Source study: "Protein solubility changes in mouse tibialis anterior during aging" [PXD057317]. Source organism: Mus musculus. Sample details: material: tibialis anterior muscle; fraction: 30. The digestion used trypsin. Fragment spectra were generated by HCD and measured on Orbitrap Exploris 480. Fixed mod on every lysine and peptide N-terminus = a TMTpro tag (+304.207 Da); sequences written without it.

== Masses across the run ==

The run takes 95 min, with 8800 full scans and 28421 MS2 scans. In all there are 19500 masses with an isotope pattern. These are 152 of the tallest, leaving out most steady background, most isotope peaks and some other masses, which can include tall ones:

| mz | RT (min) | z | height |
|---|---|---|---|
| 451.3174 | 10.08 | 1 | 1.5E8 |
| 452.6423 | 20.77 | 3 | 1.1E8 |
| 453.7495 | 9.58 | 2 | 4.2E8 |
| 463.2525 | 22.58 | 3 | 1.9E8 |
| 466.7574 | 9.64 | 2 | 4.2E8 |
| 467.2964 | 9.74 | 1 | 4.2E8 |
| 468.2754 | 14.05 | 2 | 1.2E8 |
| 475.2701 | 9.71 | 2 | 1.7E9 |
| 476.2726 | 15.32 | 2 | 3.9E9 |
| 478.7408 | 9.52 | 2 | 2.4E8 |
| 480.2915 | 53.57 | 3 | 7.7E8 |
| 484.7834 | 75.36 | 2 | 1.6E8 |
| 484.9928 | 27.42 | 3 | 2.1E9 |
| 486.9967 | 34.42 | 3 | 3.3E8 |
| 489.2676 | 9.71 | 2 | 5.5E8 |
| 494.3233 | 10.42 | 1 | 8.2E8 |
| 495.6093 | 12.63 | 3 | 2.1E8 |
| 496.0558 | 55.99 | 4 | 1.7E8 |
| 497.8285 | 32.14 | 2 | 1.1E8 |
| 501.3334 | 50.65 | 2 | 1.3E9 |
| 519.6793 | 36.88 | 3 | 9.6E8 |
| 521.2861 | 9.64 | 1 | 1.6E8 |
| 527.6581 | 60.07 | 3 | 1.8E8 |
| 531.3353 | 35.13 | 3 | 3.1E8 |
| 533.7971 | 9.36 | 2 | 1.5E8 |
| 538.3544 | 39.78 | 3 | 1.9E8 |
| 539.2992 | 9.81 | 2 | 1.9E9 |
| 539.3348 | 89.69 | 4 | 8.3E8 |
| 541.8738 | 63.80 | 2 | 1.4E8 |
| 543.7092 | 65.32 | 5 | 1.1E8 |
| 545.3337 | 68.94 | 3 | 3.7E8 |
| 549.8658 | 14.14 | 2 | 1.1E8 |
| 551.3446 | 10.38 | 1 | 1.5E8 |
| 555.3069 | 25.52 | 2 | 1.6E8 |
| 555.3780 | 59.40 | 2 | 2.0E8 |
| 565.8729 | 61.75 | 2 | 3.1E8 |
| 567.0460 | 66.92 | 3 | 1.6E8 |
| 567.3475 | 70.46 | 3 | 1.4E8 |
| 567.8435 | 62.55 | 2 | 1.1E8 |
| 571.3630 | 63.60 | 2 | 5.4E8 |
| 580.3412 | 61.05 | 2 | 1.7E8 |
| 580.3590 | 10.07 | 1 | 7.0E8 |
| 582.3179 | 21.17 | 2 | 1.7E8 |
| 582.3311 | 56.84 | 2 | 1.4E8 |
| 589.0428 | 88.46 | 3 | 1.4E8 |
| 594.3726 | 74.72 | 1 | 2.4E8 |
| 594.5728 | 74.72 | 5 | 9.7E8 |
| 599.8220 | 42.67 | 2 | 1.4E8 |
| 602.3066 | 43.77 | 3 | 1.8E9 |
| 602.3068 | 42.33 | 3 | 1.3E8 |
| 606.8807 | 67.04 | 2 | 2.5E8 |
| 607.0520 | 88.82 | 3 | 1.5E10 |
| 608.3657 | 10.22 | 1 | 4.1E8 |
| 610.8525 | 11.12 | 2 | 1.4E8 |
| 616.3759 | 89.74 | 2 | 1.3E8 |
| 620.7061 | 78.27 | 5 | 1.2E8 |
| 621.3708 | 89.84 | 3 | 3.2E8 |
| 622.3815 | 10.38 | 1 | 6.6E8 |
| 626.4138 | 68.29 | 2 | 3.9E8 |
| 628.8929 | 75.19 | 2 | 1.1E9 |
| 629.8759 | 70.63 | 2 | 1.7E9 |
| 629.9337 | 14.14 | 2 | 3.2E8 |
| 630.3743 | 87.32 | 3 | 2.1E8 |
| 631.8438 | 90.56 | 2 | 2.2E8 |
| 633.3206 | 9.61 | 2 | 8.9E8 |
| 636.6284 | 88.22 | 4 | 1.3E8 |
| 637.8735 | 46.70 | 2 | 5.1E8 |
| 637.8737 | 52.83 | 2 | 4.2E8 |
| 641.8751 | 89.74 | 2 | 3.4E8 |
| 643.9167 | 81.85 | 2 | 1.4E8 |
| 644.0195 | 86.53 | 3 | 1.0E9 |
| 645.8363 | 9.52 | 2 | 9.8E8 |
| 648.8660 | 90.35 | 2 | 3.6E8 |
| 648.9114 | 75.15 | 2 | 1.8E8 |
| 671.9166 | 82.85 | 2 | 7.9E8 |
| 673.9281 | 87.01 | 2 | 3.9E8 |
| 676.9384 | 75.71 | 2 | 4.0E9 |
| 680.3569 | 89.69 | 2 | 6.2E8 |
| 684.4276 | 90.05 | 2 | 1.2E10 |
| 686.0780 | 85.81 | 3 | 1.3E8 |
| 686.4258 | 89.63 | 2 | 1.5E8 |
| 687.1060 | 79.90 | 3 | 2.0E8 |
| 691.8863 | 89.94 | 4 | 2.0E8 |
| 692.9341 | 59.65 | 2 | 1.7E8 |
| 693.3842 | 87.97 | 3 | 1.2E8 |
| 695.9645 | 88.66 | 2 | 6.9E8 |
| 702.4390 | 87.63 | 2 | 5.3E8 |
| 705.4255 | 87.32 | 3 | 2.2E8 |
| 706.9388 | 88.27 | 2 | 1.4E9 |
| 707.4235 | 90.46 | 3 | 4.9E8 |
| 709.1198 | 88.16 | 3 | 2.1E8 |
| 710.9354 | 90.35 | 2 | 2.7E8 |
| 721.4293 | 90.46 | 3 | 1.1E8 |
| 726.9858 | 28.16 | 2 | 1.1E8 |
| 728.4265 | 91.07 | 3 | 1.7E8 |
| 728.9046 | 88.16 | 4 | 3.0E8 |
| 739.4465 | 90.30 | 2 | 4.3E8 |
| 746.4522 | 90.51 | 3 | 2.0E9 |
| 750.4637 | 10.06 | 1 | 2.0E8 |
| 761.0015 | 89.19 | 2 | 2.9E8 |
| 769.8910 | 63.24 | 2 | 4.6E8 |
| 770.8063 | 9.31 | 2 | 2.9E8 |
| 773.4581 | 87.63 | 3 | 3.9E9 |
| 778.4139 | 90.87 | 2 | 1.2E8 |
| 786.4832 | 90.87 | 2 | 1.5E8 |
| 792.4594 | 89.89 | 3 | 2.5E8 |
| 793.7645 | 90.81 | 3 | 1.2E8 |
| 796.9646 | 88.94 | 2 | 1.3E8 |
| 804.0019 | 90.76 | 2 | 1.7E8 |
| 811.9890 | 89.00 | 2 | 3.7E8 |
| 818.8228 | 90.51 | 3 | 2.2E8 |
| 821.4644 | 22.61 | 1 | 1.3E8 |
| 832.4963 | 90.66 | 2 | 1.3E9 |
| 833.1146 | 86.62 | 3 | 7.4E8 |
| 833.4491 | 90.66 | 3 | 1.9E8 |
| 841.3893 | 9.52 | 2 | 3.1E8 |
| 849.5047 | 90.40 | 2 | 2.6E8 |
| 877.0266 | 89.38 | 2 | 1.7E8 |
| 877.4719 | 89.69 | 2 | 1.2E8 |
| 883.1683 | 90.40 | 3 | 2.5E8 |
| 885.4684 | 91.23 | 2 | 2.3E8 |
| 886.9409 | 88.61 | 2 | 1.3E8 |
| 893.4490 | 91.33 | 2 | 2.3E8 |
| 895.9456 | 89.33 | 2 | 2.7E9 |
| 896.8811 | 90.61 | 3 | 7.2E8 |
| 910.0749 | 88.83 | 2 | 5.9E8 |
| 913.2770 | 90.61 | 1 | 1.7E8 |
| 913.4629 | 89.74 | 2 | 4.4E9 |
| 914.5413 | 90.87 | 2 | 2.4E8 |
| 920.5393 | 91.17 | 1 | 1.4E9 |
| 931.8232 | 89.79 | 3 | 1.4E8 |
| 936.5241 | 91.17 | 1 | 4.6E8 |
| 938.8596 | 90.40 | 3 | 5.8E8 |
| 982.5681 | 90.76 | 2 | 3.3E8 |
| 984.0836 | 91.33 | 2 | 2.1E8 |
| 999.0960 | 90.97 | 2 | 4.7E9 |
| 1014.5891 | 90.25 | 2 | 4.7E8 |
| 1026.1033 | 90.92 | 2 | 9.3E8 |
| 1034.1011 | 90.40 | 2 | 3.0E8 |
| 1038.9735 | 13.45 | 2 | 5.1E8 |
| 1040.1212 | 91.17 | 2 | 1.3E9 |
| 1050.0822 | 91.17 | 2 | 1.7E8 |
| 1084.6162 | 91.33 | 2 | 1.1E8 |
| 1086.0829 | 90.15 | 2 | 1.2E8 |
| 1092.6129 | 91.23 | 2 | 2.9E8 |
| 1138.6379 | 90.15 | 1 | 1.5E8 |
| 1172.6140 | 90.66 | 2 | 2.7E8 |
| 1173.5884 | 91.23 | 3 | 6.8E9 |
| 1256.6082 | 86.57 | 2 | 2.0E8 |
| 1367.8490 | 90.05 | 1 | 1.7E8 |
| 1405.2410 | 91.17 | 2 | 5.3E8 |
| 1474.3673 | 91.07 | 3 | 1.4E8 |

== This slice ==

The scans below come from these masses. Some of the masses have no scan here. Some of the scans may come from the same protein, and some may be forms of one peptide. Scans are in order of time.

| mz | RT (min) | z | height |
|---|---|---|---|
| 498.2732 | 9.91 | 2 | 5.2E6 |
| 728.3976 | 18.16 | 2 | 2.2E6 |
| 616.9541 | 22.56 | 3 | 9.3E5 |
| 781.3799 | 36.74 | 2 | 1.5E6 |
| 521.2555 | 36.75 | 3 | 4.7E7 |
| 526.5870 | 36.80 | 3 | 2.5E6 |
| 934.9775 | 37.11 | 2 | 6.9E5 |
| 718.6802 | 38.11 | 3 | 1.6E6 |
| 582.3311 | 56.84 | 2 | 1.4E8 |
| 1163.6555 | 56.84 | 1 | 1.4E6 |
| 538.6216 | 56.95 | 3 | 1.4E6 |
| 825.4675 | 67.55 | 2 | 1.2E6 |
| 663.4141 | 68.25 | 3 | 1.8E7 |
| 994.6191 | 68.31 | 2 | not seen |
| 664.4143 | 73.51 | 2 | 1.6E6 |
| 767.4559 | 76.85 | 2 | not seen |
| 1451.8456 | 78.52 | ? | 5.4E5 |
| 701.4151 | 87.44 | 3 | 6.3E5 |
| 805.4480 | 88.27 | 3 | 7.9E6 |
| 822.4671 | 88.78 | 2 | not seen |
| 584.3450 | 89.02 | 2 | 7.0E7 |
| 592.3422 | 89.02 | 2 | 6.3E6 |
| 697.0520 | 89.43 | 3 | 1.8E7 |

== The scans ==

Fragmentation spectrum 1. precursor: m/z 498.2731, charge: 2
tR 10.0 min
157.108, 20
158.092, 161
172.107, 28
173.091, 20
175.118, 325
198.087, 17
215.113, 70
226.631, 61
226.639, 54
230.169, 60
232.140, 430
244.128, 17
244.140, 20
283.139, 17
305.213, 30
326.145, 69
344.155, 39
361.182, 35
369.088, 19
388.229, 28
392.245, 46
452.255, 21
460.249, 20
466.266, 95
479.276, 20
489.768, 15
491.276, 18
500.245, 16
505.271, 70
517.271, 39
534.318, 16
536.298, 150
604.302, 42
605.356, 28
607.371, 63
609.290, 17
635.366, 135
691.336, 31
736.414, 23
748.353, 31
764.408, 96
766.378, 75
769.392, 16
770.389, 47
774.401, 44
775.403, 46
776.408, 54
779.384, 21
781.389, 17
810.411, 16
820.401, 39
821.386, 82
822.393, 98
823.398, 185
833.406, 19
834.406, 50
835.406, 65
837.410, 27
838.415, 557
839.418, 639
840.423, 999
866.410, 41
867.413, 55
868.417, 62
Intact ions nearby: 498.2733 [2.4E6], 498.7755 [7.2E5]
Possible peptides:
- SSGVEGR (0.99)
From: Hexokinase-2 (Hk2, O08528)
Interpreted peaks: 175.118 (y1), 232.140 (y2), 361.182 (y3), 460.249 (y4), 517.271 (y5), 604.302 (y6), 392.245 (b1), 479.276 (b2), 536.298 (b3), 635.366 (b4), 764.408 (b5), 157.108 (y1-H2O), 158.092 (y1-NH3), 215.113 (y2-NH3), 344.155 (y3-NH3), 500.245 (y5-NH3), 607.371 (a4), 736.414 (a5), 244.128 (int SGV), 305.213 (whole tag)

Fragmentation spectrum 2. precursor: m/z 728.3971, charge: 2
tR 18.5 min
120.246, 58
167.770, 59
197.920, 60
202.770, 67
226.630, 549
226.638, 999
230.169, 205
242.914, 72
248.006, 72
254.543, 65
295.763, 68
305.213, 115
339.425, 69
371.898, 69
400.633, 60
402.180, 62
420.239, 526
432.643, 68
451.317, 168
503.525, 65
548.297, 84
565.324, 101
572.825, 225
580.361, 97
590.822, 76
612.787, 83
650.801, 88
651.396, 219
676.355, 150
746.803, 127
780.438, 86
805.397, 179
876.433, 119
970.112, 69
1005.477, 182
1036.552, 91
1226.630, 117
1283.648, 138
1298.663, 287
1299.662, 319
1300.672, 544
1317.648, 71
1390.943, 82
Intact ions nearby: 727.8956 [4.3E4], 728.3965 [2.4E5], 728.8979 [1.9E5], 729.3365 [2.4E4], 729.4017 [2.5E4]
Possible peptides:
- DQQEAEK (0.99)
From: Cytoplasmic dynein 1 heavy chain 1 (Dync1h1, Q9JHU4)
Interpreted peaks: 451.317 (y1), 580.361 (y2), 651.396 (y3), 780.438 (y4), 1036.552 (y6), 420.239 (b1), 548.297 (b2), 676.355 (b3), 805.397 (b4), 876.433 (b5), 1005.477 (b6), 305.213 (whole tag)

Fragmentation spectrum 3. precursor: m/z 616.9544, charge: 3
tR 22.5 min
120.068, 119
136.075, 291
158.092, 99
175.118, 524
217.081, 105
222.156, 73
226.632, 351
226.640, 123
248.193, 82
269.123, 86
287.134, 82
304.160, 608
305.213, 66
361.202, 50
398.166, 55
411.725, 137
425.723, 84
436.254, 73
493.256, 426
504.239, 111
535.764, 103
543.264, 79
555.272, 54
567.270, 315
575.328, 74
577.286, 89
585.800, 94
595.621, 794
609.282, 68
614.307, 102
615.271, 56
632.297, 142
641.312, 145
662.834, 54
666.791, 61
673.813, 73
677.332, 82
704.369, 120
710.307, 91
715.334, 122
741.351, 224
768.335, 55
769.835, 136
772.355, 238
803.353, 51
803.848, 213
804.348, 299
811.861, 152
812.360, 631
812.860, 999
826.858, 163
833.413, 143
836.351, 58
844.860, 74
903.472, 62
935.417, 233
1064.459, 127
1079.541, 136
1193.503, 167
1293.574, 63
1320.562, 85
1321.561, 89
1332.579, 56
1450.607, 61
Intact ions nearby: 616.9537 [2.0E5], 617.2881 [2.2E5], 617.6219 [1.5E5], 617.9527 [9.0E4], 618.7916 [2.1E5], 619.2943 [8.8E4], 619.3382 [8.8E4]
Possible peptides:
- MREEYGM[+15.9949]QAEER (0.99)
From: Synemin (Synm, Q70IV5)
Interpreted peaks: 175.118 (y1), 304.160 (y2), 504.239 (y4), 632.297 (y5), 836.351 (y7), 436.254 (b1), 361.202 (b3²⁺), 425.723 (b4²⁺), 535.764 (b6²⁺), 609.282 (b7²⁺), 158.092 (y1-NH3), 287.134 (y2-NH3), 615.271 (y5-NH3), 715.334 (y6-CH4SO), 772.355 (y7-CH4SO), 935.417 (y8-CH4SO), 1064.459 (y9-CH4SO), 1193.503 (y10-CH4SO), 575.328 (b2-NH3), 704.369 (b3-NH3), 833.413 (b4-NH3), 595.621 (prec-CH4SO³⁺), 136.075 (immonium Y), 305.213 (whole tag)

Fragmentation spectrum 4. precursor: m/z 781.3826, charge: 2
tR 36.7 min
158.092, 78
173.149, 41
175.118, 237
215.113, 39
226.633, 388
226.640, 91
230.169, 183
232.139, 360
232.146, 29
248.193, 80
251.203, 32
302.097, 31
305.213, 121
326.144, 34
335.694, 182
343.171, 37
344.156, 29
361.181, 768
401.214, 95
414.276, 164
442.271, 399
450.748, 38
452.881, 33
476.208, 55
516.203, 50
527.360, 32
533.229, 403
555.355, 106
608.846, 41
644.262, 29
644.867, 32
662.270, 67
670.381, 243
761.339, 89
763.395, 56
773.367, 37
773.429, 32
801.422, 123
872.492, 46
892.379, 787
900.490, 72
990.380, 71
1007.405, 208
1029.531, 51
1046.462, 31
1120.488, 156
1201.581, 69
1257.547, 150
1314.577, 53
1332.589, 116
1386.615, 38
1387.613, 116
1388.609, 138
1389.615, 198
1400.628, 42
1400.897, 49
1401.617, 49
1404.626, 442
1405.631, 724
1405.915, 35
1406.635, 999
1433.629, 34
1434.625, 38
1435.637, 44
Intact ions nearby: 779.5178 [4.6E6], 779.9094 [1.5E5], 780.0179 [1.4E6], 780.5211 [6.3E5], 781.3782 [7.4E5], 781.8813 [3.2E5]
Possible peptides:
- HIDMVEGDEGR (0.99)
From: Hexokinase-2 (Hk2, O08528)
Interpreted peaks: 175.118 (y1), 232.139 (y2), 361.181 (y3), 476.208 (y4), 533.229 (y5), 662.270 (y6), 761.339 (y7), 892.379 (y8), 1007.405 (y9), 1120.488 (y10), 442.271 (b1), 555.355 (b2), 670.381 (b3), 801.422 (b4), 900.490 (b5), 450.748 (b5²⁺), 1029.531 (b6), 1201.581 (b8), 158.092 (y1-NH3), 215.113 (y2-NH3), 343.171 (y3-H2O), 344.156 (y3-NH3), 516.203 (y5-NH3), 644.262 (y6-H2O), 990.380 (y9-NH3), 414.276 (a1), 527.360 (a2), 773.429 (a4), 872.492 (a5), 302.097 (int EGD), 305.213 (whole tag)

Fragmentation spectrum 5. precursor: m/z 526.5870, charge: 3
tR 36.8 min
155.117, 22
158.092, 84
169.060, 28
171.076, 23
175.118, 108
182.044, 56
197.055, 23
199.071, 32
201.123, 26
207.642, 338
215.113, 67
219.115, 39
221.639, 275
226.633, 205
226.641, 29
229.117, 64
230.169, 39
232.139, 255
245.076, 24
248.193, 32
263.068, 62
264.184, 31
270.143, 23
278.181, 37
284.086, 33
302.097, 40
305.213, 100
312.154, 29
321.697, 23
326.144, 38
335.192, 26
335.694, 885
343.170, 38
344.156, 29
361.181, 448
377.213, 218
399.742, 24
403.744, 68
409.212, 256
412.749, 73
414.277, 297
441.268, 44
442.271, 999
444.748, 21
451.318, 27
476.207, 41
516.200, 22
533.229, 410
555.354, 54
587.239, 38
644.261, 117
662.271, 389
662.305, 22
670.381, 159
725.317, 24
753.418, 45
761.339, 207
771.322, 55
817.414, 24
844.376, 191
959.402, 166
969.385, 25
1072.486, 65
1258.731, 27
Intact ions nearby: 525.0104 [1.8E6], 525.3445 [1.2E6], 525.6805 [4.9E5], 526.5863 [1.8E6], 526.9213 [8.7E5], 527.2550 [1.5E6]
Against scan 4, this peptide measures about 15.99 Da heavier. The peaks in common include scan 4's b3, y1, y2, y3, y4, y5, y6 and y7. Moved by the same mass: scan 4's b4 to 817.414.
Possible peptides:
- HIDM[+15.9949]VEGDEGR (0.99)
From: Hexokinase-2 (Hk2, O08528)
Interpreted peaks: 175.118 (y1), 232.139 (y2), 361.181 (y3), 476.207 (y4), 533.229 (y5), 662.271 (y6), 761.339 (y7), 442.271 (b1), 221.639 (b1²⁺), 555.354 (b2), 278.181 (b2²⁺), 670.381 (b3), 335.694 (b3²⁺), 817.414 (b4), 409.212 (b4²⁺), 158.092 (y1-NH3), 215.113 (y2-NH3), 343.170 (y3-H2O), 344.156 (y3-NH3), 516.200 (y5-NH3), 644.261 (y6-H2O), 844.376 (y8-CH4SO), 959.402 (y9-CH4SO), 1072.486 (y10-CH4SO), 753.418 (b4-CH4SO), 414.277 (a1), 201.123 (int ID-CO), 229.117 (int ID), 245.076 (int DE), 263.068 (int DM[+15.9949]), 284.086 (int EGD-H2O), 302.097 (int EGD), 305.213 (whole tag)

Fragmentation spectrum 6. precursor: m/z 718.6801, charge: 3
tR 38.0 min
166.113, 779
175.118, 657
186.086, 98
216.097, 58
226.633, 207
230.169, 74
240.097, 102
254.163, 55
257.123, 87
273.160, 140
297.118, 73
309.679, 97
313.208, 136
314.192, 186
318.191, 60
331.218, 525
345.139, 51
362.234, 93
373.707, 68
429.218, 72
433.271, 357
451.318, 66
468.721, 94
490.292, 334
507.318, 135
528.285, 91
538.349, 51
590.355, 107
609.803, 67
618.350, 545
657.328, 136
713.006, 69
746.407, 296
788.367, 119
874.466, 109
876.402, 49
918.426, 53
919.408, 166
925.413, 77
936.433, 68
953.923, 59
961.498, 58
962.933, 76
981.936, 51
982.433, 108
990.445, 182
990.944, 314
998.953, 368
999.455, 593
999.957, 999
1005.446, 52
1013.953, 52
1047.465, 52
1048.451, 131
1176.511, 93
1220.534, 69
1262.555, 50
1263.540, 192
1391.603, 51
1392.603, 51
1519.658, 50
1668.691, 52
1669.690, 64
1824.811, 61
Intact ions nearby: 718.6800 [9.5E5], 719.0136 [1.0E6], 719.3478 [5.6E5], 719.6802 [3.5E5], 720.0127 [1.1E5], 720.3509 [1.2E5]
Possible peptides:
- GAGQQQSQEMMEVDRR (0.99)
From: Protein phosphatase 1 regulatory subunit 7 (Ppp1r7, Q3UM45)
Interpreted peaks: 175.118 (y1), 331.218 (y2), 166.113 (y2²⁺), 273.160 (y4²⁺), 936.433 (y7), 468.721 (y7²⁺), 362.234 (b1), 433.271 (b2), 490.292 (b3), 618.350 (b4), 746.407 (b5), 874.466 (b6), 961.498 (b7), 313.208 (y2-H2O), 314.192 (y2-NH3), 429.218 (y3-NH3), 528.285 (y4-NH3), 657.328 (y5-NH3), 788.367 (y6-NH3), 918.426 (y7-H2O), 919.408 (y7-NH3), 1047.465 (y8-H2O), 1048.451 (y8-NH3), 1176.511 (y9-NH3), 1262.555 (y10-H2O), 1263.540 (y10-NH3), 1391.603 (y11-NH3), 1519.658 (y12-NH3), 590.355 (a4), 713.006 (prec-NH3³⁺), 186.086 (int GQ), 216.097 (int QS), 257.123 (int QQ), 345.139 (int SQE), 1392.603 (y11-NH3 M+1)

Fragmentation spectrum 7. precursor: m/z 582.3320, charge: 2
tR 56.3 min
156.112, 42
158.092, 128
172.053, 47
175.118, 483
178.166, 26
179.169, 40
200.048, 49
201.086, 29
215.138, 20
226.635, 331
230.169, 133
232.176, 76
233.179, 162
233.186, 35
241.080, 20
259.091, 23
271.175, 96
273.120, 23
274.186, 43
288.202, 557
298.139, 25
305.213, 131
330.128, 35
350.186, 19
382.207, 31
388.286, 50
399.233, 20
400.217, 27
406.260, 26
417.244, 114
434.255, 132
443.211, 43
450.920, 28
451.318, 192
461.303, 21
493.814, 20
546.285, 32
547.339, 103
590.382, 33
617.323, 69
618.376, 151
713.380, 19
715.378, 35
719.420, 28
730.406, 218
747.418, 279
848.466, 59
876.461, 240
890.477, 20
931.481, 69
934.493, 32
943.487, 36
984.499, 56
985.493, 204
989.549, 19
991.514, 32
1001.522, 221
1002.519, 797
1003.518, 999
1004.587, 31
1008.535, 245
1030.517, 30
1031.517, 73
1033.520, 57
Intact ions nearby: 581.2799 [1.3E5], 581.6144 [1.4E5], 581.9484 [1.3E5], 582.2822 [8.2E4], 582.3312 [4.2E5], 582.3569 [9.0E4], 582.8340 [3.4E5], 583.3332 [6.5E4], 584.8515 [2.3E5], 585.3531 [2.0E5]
Possible peptides:
- ELAEELR (0.99)
From: Kelch-like protein 41 (Klhl41, A2AUC9)
Interpreted peaks: 175.118 (y1), 288.202 (y2), 417.244 (y3), 546.285 (y4), 617.323 (y5), 730.406 (y6), 434.255 (b1), 547.339 (b2), 618.376 (b3), 747.418 (b4), 876.461 (b5), 989.549 (b6), 158.092 (y1-NH3), 271.175 (y2-NH3), 399.233 (y3-H2O), 400.217 (y3-NH3), 713.380 (y6-NH3), 406.260 (a1), 590.382 (a3), 719.420 (a4), 848.466 (a5), 330.128 (int AEE), 443.211 (int LAEE), 305.213 (whole tag)

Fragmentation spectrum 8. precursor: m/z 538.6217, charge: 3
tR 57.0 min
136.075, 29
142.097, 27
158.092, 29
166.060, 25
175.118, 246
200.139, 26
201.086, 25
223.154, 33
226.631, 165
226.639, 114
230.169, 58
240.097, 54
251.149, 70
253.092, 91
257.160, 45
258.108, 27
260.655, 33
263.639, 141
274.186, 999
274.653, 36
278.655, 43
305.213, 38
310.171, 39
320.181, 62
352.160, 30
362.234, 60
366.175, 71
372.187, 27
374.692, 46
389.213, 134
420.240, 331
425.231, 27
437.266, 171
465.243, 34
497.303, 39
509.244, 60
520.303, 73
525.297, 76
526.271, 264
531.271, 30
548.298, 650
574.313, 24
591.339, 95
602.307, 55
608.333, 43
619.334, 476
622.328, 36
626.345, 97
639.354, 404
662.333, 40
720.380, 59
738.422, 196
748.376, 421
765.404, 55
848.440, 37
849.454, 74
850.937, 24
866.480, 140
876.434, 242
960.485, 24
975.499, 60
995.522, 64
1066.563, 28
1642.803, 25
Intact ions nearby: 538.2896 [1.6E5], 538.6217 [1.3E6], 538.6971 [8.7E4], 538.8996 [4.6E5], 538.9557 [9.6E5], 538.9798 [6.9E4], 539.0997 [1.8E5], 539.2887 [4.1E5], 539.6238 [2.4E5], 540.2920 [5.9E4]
Possible peptides:
- DQAEQVLHDVR (0.99)
From: Trifunctional purine biosynthetic protein adenosine-3 (Gart, Q64737)
Interpreted peaks: 175.118 (y1), 274.186 (y2), 389.213 (y3), 526.271 (y4), 263.639 (y4²⁺), 639.354 (y5), 320.181 (y5²⁺), 738.422 (y6), 866.480 (y7), 995.522 (y8), 1066.563 (y9), 420.240 (b1), 548.298 (b2), 619.334 (b3), 748.376 (b4), 876.434 (b5), 975.499 (b6), 720.380 (b10²⁺), 158.092 (y1-NH3), 257.160 (y2-NH3), 372.187 (y3-NH3), 509.244 (y4-NH3), 622.328 (y5-NH3), 849.454 (y7-NH3), 425.231 (y7-NH3²⁺), 531.271 (b2-NH3), 602.307 (b3-NH3), 520.303 (a2), 591.339 (a3), 848.440 (a5), 201.086 (int AE), 223.154 (int LH-CO), 240.097 (int EQ-H2O), 251.149 (int LH), 253.092 (int HD), 258.108 (int EQ), 352.160 (int HDV), 366.175 (int LHD), 465.243 (int VLHD), 305.213 (whole tag)

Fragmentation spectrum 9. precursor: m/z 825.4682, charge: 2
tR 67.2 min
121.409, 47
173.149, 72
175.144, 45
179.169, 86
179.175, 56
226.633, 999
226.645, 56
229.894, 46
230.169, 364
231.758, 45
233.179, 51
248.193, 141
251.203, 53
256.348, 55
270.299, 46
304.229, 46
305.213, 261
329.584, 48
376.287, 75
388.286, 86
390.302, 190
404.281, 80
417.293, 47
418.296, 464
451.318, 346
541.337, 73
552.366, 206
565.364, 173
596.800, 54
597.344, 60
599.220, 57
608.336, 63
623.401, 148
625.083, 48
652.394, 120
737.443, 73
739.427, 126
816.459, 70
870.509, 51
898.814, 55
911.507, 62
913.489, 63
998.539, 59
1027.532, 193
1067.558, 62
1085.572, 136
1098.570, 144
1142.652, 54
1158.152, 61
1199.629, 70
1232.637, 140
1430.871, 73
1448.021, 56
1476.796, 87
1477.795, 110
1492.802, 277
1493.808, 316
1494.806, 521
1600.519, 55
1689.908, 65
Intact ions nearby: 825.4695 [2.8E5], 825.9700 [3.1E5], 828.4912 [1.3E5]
Possible peptides:
- LFSSSSNATK (0.99)
From: C-Jun-amino-terminal kinase-interacting protein 4 (Spag9, Q58A65)
Interpreted peaks: 451.318 (y1), 552.366 (y2), 623.401 (y3), 737.443 (y4), 911.507 (y6), 998.539 (y7), 1085.572 (y8), 1232.637 (y9), 418.296 (b1), 565.364 (b2), 652.394 (b3), 739.427 (b4), 913.489 (b6), 1027.532 (b7), 1098.570 (b8), 1067.558 (y8-H2O), 390.302 (a1), 816.459 (prec-H2O²⁺), 305.213 (whole tag)

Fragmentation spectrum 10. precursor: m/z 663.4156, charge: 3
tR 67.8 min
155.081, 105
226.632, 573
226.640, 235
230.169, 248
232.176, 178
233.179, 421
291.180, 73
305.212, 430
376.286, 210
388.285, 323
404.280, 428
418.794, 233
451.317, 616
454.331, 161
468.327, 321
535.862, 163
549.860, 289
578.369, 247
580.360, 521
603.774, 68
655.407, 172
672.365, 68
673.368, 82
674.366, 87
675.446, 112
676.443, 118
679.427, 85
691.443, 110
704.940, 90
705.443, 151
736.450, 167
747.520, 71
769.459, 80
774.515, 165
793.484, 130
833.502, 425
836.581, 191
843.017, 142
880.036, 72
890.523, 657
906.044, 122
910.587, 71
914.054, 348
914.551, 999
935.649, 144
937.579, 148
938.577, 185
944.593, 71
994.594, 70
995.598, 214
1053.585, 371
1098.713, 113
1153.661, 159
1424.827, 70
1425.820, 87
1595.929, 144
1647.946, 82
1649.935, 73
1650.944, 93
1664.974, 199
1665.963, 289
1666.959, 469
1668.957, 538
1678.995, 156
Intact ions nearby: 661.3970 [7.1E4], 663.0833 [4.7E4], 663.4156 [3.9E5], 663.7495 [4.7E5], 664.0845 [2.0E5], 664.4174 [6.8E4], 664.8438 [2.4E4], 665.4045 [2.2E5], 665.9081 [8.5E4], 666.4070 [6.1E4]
Possible peptides:
- VKVYGPGVEK (0.99)
From: Filamin-C (Flnc, Q8VHX6)
Interpreted peaks: 451.317 (y1), 580.360 (y2), 679.427 (y3), 736.450 (y4), 833.502 (y5), 890.523 (y6), 1053.585 (y7), 404.280 (b1), 836.581 (b2), 418.794 (b2²⁺), 935.649 (b3), 468.327 (b3²⁺), 1098.713 (b4), 549.860 (b4²⁺), 578.369 (b5²⁺), 655.407 (b7²⁺), 704.940 (b8²⁺), 769.459 (b9²⁺), 376.286 (a1), 305.212 (whole tag), 705.443 (b8²⁺ M+1)

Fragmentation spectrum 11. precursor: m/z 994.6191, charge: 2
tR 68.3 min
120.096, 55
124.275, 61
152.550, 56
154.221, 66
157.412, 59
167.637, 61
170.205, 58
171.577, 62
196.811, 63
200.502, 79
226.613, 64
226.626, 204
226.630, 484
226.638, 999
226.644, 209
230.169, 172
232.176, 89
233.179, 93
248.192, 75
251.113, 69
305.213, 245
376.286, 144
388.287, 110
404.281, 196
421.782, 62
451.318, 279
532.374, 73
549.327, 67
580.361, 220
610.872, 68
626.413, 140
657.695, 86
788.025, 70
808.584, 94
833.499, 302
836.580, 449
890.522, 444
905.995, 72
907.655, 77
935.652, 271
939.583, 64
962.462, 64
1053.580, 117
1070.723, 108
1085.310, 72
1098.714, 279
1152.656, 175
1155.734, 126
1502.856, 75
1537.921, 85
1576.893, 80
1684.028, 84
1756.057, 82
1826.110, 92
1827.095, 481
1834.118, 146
Same neutral mass as scan 10, in a different charge state and at about the same time. The peaks in common include scan 10's b2, b3, b4, y1, y2, y5, y6 and y7.
Possible peptides:
- VKVYGPGVEK (0.99)
From: Filamin-C (Flnc, Q8VHX6)
Interpreted peaks: 451.318 (y1), 580.361 (y2), 833.499 (y5), 890.522 (y6), 1053.580 (y7), 1152.656 (y8), 404.281 (b1), 836.580 (b2), 935.652 (b3), 1098.714 (b4), 1155.734 (b5), 1537.921 (b9), 376.286 (a1), 808.584 (a2), 907.655 (a3), 1070.723 (a4), 305.213 (whole tag)

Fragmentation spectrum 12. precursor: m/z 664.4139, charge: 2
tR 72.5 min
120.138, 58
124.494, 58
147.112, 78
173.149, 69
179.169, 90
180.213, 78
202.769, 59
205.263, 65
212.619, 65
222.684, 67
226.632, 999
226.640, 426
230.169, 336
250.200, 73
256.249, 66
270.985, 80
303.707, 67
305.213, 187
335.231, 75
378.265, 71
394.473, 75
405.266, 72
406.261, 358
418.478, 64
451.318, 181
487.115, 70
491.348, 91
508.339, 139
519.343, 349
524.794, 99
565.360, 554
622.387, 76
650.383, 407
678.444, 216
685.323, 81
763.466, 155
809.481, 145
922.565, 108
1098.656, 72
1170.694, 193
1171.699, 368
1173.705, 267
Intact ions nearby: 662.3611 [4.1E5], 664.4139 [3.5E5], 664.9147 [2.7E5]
Possible peptides:
- TIMIGGK (0.99)
From: Glycogen phosphorylase, muscle form (Pygm, Q9WUB3)
Interpreted peaks: 451.318 (y1), 508.339 (y2), 565.360 (y3), 678.444 (y4), 809.481 (y5), 922.565 (y6), 406.261 (b1), 519.343 (b2), 650.383 (b3), 763.466 (b4), 378.265 (a1), 491.348 (a2), 622.387 (a3), 305.213 (whole tag)

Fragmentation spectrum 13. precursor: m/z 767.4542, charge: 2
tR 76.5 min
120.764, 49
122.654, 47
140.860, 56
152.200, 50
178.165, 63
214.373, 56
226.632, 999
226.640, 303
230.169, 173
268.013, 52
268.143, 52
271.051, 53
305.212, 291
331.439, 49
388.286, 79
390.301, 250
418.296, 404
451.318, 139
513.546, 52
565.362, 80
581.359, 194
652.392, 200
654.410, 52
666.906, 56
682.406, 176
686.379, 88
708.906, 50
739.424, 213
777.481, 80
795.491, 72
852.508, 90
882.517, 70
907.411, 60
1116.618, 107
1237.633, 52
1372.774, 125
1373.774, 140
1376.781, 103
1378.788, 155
Possible peptides:
- IYTLSSNK (0.99)
From: Sorbin and SH3 domain containing 2 (Sorbs2, A0A5F8MPQ4)
Interpreted peaks: 451.318 (y1), 565.362 (y2), 652.392 (y3), 739.424 (y4), 852.508 (y5), 1116.618 (y7), 418.296 (b1), 581.359 (b2), 682.406 (b3), 795.491 (b4), 882.517 (b5), 777.481 (b4-H2O), 390.301 (a1), 654.410 (a3), 305.212 (whole tag)

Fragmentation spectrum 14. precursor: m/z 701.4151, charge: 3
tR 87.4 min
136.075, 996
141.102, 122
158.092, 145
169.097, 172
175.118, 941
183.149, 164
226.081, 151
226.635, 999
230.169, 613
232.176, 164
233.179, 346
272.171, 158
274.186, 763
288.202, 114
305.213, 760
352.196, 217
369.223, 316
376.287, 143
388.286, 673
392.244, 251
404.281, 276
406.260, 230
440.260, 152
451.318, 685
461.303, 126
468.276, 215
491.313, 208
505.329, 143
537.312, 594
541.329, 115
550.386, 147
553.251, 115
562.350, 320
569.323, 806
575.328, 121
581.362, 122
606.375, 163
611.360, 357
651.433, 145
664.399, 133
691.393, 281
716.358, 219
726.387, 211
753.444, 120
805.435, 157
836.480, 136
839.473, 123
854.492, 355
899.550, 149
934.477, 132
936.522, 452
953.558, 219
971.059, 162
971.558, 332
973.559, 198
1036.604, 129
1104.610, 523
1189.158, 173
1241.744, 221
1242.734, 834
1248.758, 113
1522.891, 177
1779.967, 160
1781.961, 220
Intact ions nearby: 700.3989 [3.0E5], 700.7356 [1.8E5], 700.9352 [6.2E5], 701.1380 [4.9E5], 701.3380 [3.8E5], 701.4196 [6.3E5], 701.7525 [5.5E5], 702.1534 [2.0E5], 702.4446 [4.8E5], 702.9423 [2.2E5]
Possible peptides:
- YLTTAVITNKDVR (0.98)
From: Eukaryotic translation initiation factor 3 subunit E (Eif3e, P60229)
Interpreted peaks: 175.118 (y1), 274.186 (y2), 1036.604 (y6), 1248.758 (y8), 468.276 (b1), 581.362 (b2), 854.492 (b5), 953.558 (b6), 158.092 (y1-NH3), 664.399 (b3-H2O), 836.480 (b5-H2O), 136.075 (immonium Y), 305.213 (whole tag)

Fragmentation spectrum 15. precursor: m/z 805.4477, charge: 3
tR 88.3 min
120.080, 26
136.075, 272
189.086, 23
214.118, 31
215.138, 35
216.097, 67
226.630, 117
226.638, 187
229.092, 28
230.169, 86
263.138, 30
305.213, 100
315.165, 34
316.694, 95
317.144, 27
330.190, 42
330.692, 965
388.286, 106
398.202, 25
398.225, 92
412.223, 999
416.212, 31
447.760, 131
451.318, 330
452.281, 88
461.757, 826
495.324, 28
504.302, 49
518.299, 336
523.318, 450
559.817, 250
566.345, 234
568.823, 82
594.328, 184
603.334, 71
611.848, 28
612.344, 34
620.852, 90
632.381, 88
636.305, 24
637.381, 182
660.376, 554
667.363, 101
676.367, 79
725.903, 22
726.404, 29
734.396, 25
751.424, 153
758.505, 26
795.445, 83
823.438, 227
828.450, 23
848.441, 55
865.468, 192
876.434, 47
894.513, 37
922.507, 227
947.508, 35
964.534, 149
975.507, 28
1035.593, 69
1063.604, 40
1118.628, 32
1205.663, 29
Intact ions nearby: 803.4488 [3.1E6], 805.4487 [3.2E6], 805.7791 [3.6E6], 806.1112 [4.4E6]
Possible peptides:
- FAHYVITSQVVNNADK (0.99)
From: Inter-alpha-trypsin inhibitor heavy chain H1 (Itih1, Q61702)
Interpreted peaks: 451.318 (y1), 566.345 (y2), 637.381 (y3), 751.424 (y4), 865.468 (y5), 964.534 (y6), 1063.604 (y7), 452.281 (b1), 523.318 (b2), 660.376 (b3), 330.692 (b3²⁺), 823.438 (b4), 412.223 (b4²⁺), 922.507 (b5), 461.757 (b5²⁺), 1035.593 (b6), 518.299 (b6²⁺), 568.823 (b7²⁺), 612.344 (b8²⁺), 676.367 (b9²⁺), 725.903 (b10²⁺), 734.396 (y4-NH3), 848.441 (y5-NH3), 947.508 (y6-NH3), 1118.628 (b7-H2O), 559.817 (b7-H2O²⁺), 1205.663 (b8-H2O), 603.334 (b8-H2O²⁺), 667.363 (b9-H2O²⁺), 495.324 (a2), 632.381 (a3), 795.445 (a4), 894.513 (a5), 189.086 (int TS), 214.118 (int VN), 215.138 (int IT), 216.097 (int SQ), 229.092 (int NN), 263.138 (int YV), 315.165 (int SQV), 317.144 (int TSQ), 416.212 (int TSQV), 120.080 (immonium F), 136.075 (immonium Y), 305.213 (whole tag), 726.404 (b10²⁺ M+1)

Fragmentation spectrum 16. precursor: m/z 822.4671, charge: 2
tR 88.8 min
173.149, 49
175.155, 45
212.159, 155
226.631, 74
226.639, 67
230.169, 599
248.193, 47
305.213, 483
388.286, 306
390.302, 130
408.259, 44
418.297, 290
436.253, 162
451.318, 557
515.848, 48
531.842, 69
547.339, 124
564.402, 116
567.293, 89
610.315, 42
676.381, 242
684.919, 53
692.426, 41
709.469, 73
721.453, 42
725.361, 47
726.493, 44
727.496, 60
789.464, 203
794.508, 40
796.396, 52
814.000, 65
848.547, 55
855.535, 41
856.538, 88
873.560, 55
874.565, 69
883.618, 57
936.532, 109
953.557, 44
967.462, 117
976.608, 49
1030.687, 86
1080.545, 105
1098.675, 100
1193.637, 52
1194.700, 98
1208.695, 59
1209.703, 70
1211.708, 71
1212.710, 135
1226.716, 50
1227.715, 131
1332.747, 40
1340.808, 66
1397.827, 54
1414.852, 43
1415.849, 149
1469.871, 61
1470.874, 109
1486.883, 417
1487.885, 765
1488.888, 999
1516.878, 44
Possible peptides:
- MMTGAGNILK (0.90)
From: Sodium/calcium exchanger 3 (Slc8a3, S4R2P9)
Interpreted peaks: 451.318 (y1), 564.402 (y2), 848.547 (y5), 976.608 (y7), 1208.695 (y9), 436.253 (b1), 567.293 (b2), 725.361 (b4), 796.396 (b5), 967.462 (b7), 1080.545 (b8), 1193.637 (b9), 408.259 (a1), 305.213 (whole tag), 1209.703 (y9 M+1)

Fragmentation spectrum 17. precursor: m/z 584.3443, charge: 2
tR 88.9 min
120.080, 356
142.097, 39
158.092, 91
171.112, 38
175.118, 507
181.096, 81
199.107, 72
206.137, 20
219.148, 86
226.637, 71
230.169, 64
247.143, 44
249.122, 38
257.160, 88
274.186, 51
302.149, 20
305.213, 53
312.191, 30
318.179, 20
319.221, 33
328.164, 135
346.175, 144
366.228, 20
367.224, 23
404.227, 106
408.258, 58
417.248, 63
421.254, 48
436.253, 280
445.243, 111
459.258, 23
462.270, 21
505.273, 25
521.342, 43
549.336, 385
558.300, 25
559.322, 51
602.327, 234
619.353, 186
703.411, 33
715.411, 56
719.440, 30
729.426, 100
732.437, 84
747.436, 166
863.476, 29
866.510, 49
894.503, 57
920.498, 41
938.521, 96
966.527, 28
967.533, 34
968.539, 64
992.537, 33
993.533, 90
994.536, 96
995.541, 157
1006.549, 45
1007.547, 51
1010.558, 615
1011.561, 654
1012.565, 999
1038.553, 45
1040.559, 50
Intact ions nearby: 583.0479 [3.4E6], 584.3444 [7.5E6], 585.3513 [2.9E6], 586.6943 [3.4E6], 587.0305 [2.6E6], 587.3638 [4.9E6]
Possible peptides:
- MLPTFVR (0.98)
From: Hexokinase-2 (Hk2, O08528) (or a close relative)
Interpreted peaks: 175.118 (y1), 274.186 (y2), 421.254 (y3), 619.353 (y5), 732.437 (y6), 436.253 (b1), 549.336 (b2), 747.436 (b4), 894.503 (b5), 158.092 (y1-NH3), 257.160 (y2-NH3), 404.227 (y3-NH3), 505.273 (y4-NH3), 602.327 (y5-NH3), 715.411 (y6-NH3), 729.426 (b4-H2O), 408.258 (a1), 521.342 (a2), 719.440 (a4), 866.510 (a5), 312.191 (int LPT), 328.164 (int PTF-H2O), 346.175 (int PTF), 445.243 (int PTFV), 459.258 (int LPTF), 120.080 (immonium F), 305.213 (whole tag)

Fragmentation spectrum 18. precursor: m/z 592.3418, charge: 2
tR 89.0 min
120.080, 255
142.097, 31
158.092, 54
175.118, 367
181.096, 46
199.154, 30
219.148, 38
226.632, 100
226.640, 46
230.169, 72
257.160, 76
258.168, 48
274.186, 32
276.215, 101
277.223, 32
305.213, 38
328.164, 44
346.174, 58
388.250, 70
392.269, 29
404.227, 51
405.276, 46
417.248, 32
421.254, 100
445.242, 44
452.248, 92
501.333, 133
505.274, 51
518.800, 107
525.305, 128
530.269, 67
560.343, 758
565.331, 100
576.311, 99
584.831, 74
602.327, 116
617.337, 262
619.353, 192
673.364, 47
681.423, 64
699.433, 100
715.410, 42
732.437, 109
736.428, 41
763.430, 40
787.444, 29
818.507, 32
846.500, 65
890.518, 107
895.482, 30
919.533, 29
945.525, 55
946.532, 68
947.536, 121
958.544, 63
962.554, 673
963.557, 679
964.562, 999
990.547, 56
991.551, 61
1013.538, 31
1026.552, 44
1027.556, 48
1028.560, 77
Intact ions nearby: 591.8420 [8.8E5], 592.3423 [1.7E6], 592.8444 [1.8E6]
Against scan 17, the neutral mass is about 16.00 Da heavier. Recurring here: scan 17's y1, y2, y3, y5 and y6. Moved by the same mass: that scan's b1 to 452.248, b2 to 565.331, b4 to 763.430.
Possible peptides:
- M[+15.9949]LPTFVR (0.99)
From: Hexokinase-2 (Hk2, O08528) (or a close relative)
Interpreted peaks: 175.118 (y1), 274.186 (y2), 421.254 (y3), 619.353 (y5), 732.437 (y6), 452.248 (b1), 565.331 (b2), 763.430 (b4), 158.092 (y1-NH3), 257.160 (y2-NH3), 404.227 (y3-NH3), 505.274 (y4-NH3), 602.327 (y5-NH3), 715.410 (y6-NH3), 501.333 (b2-CH4SO), 699.433 (b4-CH4SO), 846.500 (b5-CH4SO), 991.551 (b6-H2O), 560.343 (prec-CH4SO²⁺), 328.164 (int PTF-H2O), 346.174 (int PTF), 445.242 (int PTFV), 120.080 (immonium F), 305.213 (whole tag)

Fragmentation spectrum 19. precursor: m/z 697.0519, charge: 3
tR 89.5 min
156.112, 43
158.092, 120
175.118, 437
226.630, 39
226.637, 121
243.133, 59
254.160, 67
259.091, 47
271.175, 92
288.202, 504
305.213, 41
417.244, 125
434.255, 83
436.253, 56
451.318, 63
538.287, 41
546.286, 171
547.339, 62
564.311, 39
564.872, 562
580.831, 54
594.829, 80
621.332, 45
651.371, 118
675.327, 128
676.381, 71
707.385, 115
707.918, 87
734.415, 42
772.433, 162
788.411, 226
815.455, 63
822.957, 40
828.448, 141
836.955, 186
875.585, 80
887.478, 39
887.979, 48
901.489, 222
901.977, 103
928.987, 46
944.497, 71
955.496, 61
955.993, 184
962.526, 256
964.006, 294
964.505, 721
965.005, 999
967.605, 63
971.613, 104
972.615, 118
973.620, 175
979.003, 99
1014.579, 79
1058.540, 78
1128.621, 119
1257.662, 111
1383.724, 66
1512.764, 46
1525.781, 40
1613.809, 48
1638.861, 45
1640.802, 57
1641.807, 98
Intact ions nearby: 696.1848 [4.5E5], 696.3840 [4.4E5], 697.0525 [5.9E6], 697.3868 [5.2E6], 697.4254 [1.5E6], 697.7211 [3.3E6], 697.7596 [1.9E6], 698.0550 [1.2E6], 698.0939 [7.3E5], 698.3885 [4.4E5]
Possible peptides:
- ELERENLLLEEELR (0.99)
From: Synemin (Synm, Q70IV5)
Interpreted peaks: 175.118 (y1), 288.202 (y2), 417.244 (y3), 546.286 (y4), 675.327 (y5), 788.411 (y6), 901.489 (y7), 1014.579 (y8), 1128.621 (y9), 1257.662 (y10), 707.385 (y11²⁺), 828.448 (y13²⁺), 434.255 (b1), 547.339 (b2), 676.381 (b3), 538.287 (b6²⁺), 594.829 (b7²⁺), 651.371 (b8²⁺), 707.918 (b9²⁺), 772.433 (b10²⁺), 836.955 (b11²⁺), 158.092 (y1-NH3), 271.175 (y2-NH3), 1525.781 (y12-NH3), 1638.861 (y13-NH3), 815.455 (b4-NH3), 944.497 (b5-NH3), 1058.540 (b6-NH3), 243.133 (int LE), 259.091 (int EE), 305.213 (whole tag)

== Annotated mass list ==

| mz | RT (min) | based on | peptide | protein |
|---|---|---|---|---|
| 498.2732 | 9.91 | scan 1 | SSGVEGR | Hk2 |
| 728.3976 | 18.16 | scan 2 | DQQEAEK | Dync1h1 |
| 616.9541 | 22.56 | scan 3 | MREEYGM[+15.9949]QAEER | Synm |
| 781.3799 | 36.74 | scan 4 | HIDMVEGDEGR | Hk2 |
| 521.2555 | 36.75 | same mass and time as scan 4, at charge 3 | HIDMVEGDEGR | Hk2 |
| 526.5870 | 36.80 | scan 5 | HIDM[+15.9949]VEGDEGR | Hk2 |
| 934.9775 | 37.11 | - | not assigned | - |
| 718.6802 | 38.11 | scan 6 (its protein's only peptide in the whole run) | GAGQQQSQEMMEVDRR | Ppp1r7 (rests on one peptide) |
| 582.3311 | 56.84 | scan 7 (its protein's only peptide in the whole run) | ELAEELR | Klhl41 (rests on one peptide) |
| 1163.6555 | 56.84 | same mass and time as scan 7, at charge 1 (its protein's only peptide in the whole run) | ELAEELR | Klhl41 (rests on one peptide) |
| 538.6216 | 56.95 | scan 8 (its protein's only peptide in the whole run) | DQAEQVLHDVR | Gart (rests on one peptide) |
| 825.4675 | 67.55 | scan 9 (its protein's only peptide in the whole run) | LFSSSSNATK | Spag9 (rests on one peptide) |
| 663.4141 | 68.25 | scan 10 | VKVYGPGVEK | Flnc |
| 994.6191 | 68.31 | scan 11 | VKVYGPGVEK | Flnc |
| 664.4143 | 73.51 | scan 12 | TIMIGGK | Pygm |
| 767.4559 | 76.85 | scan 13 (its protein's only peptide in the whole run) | IYTLSSNK | Sorbs2 (rests on one peptide) |
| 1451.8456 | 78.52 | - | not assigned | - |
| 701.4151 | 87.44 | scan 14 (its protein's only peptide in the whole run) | YLTTAVITNKDVR | Eif3e (rests on one peptide) |
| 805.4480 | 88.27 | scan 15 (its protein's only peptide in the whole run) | FAHYVITSQVVNNADK | Itih1 (rests on one peptide) |
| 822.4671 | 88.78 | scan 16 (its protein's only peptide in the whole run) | MMTGAGNILK | Slc8a3 (rests on one peptide) |
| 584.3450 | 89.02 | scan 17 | MLPTFVR | Hk2 (or a close relative) |
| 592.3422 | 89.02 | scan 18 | M[+15.9949]LPTFVR | Hk2 (or a close relative) |
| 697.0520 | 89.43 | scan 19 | ELERENLLLEEELR | Synm |

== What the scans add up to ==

- Scans 1, 4, 5, 17 and 18: 3 peptides of Hexokinase-2 (Hk2, O08528). These scans cover residues 63-69, 177-183 and 244-254 of its 917 residues. 1 of the peptides could also come from a close relative.
- Scans 3 and 19: 2 peptides of Synemin (Synm, Q70IV5). These scans cover residues 31-44 and 258-269 of its 1561 residues.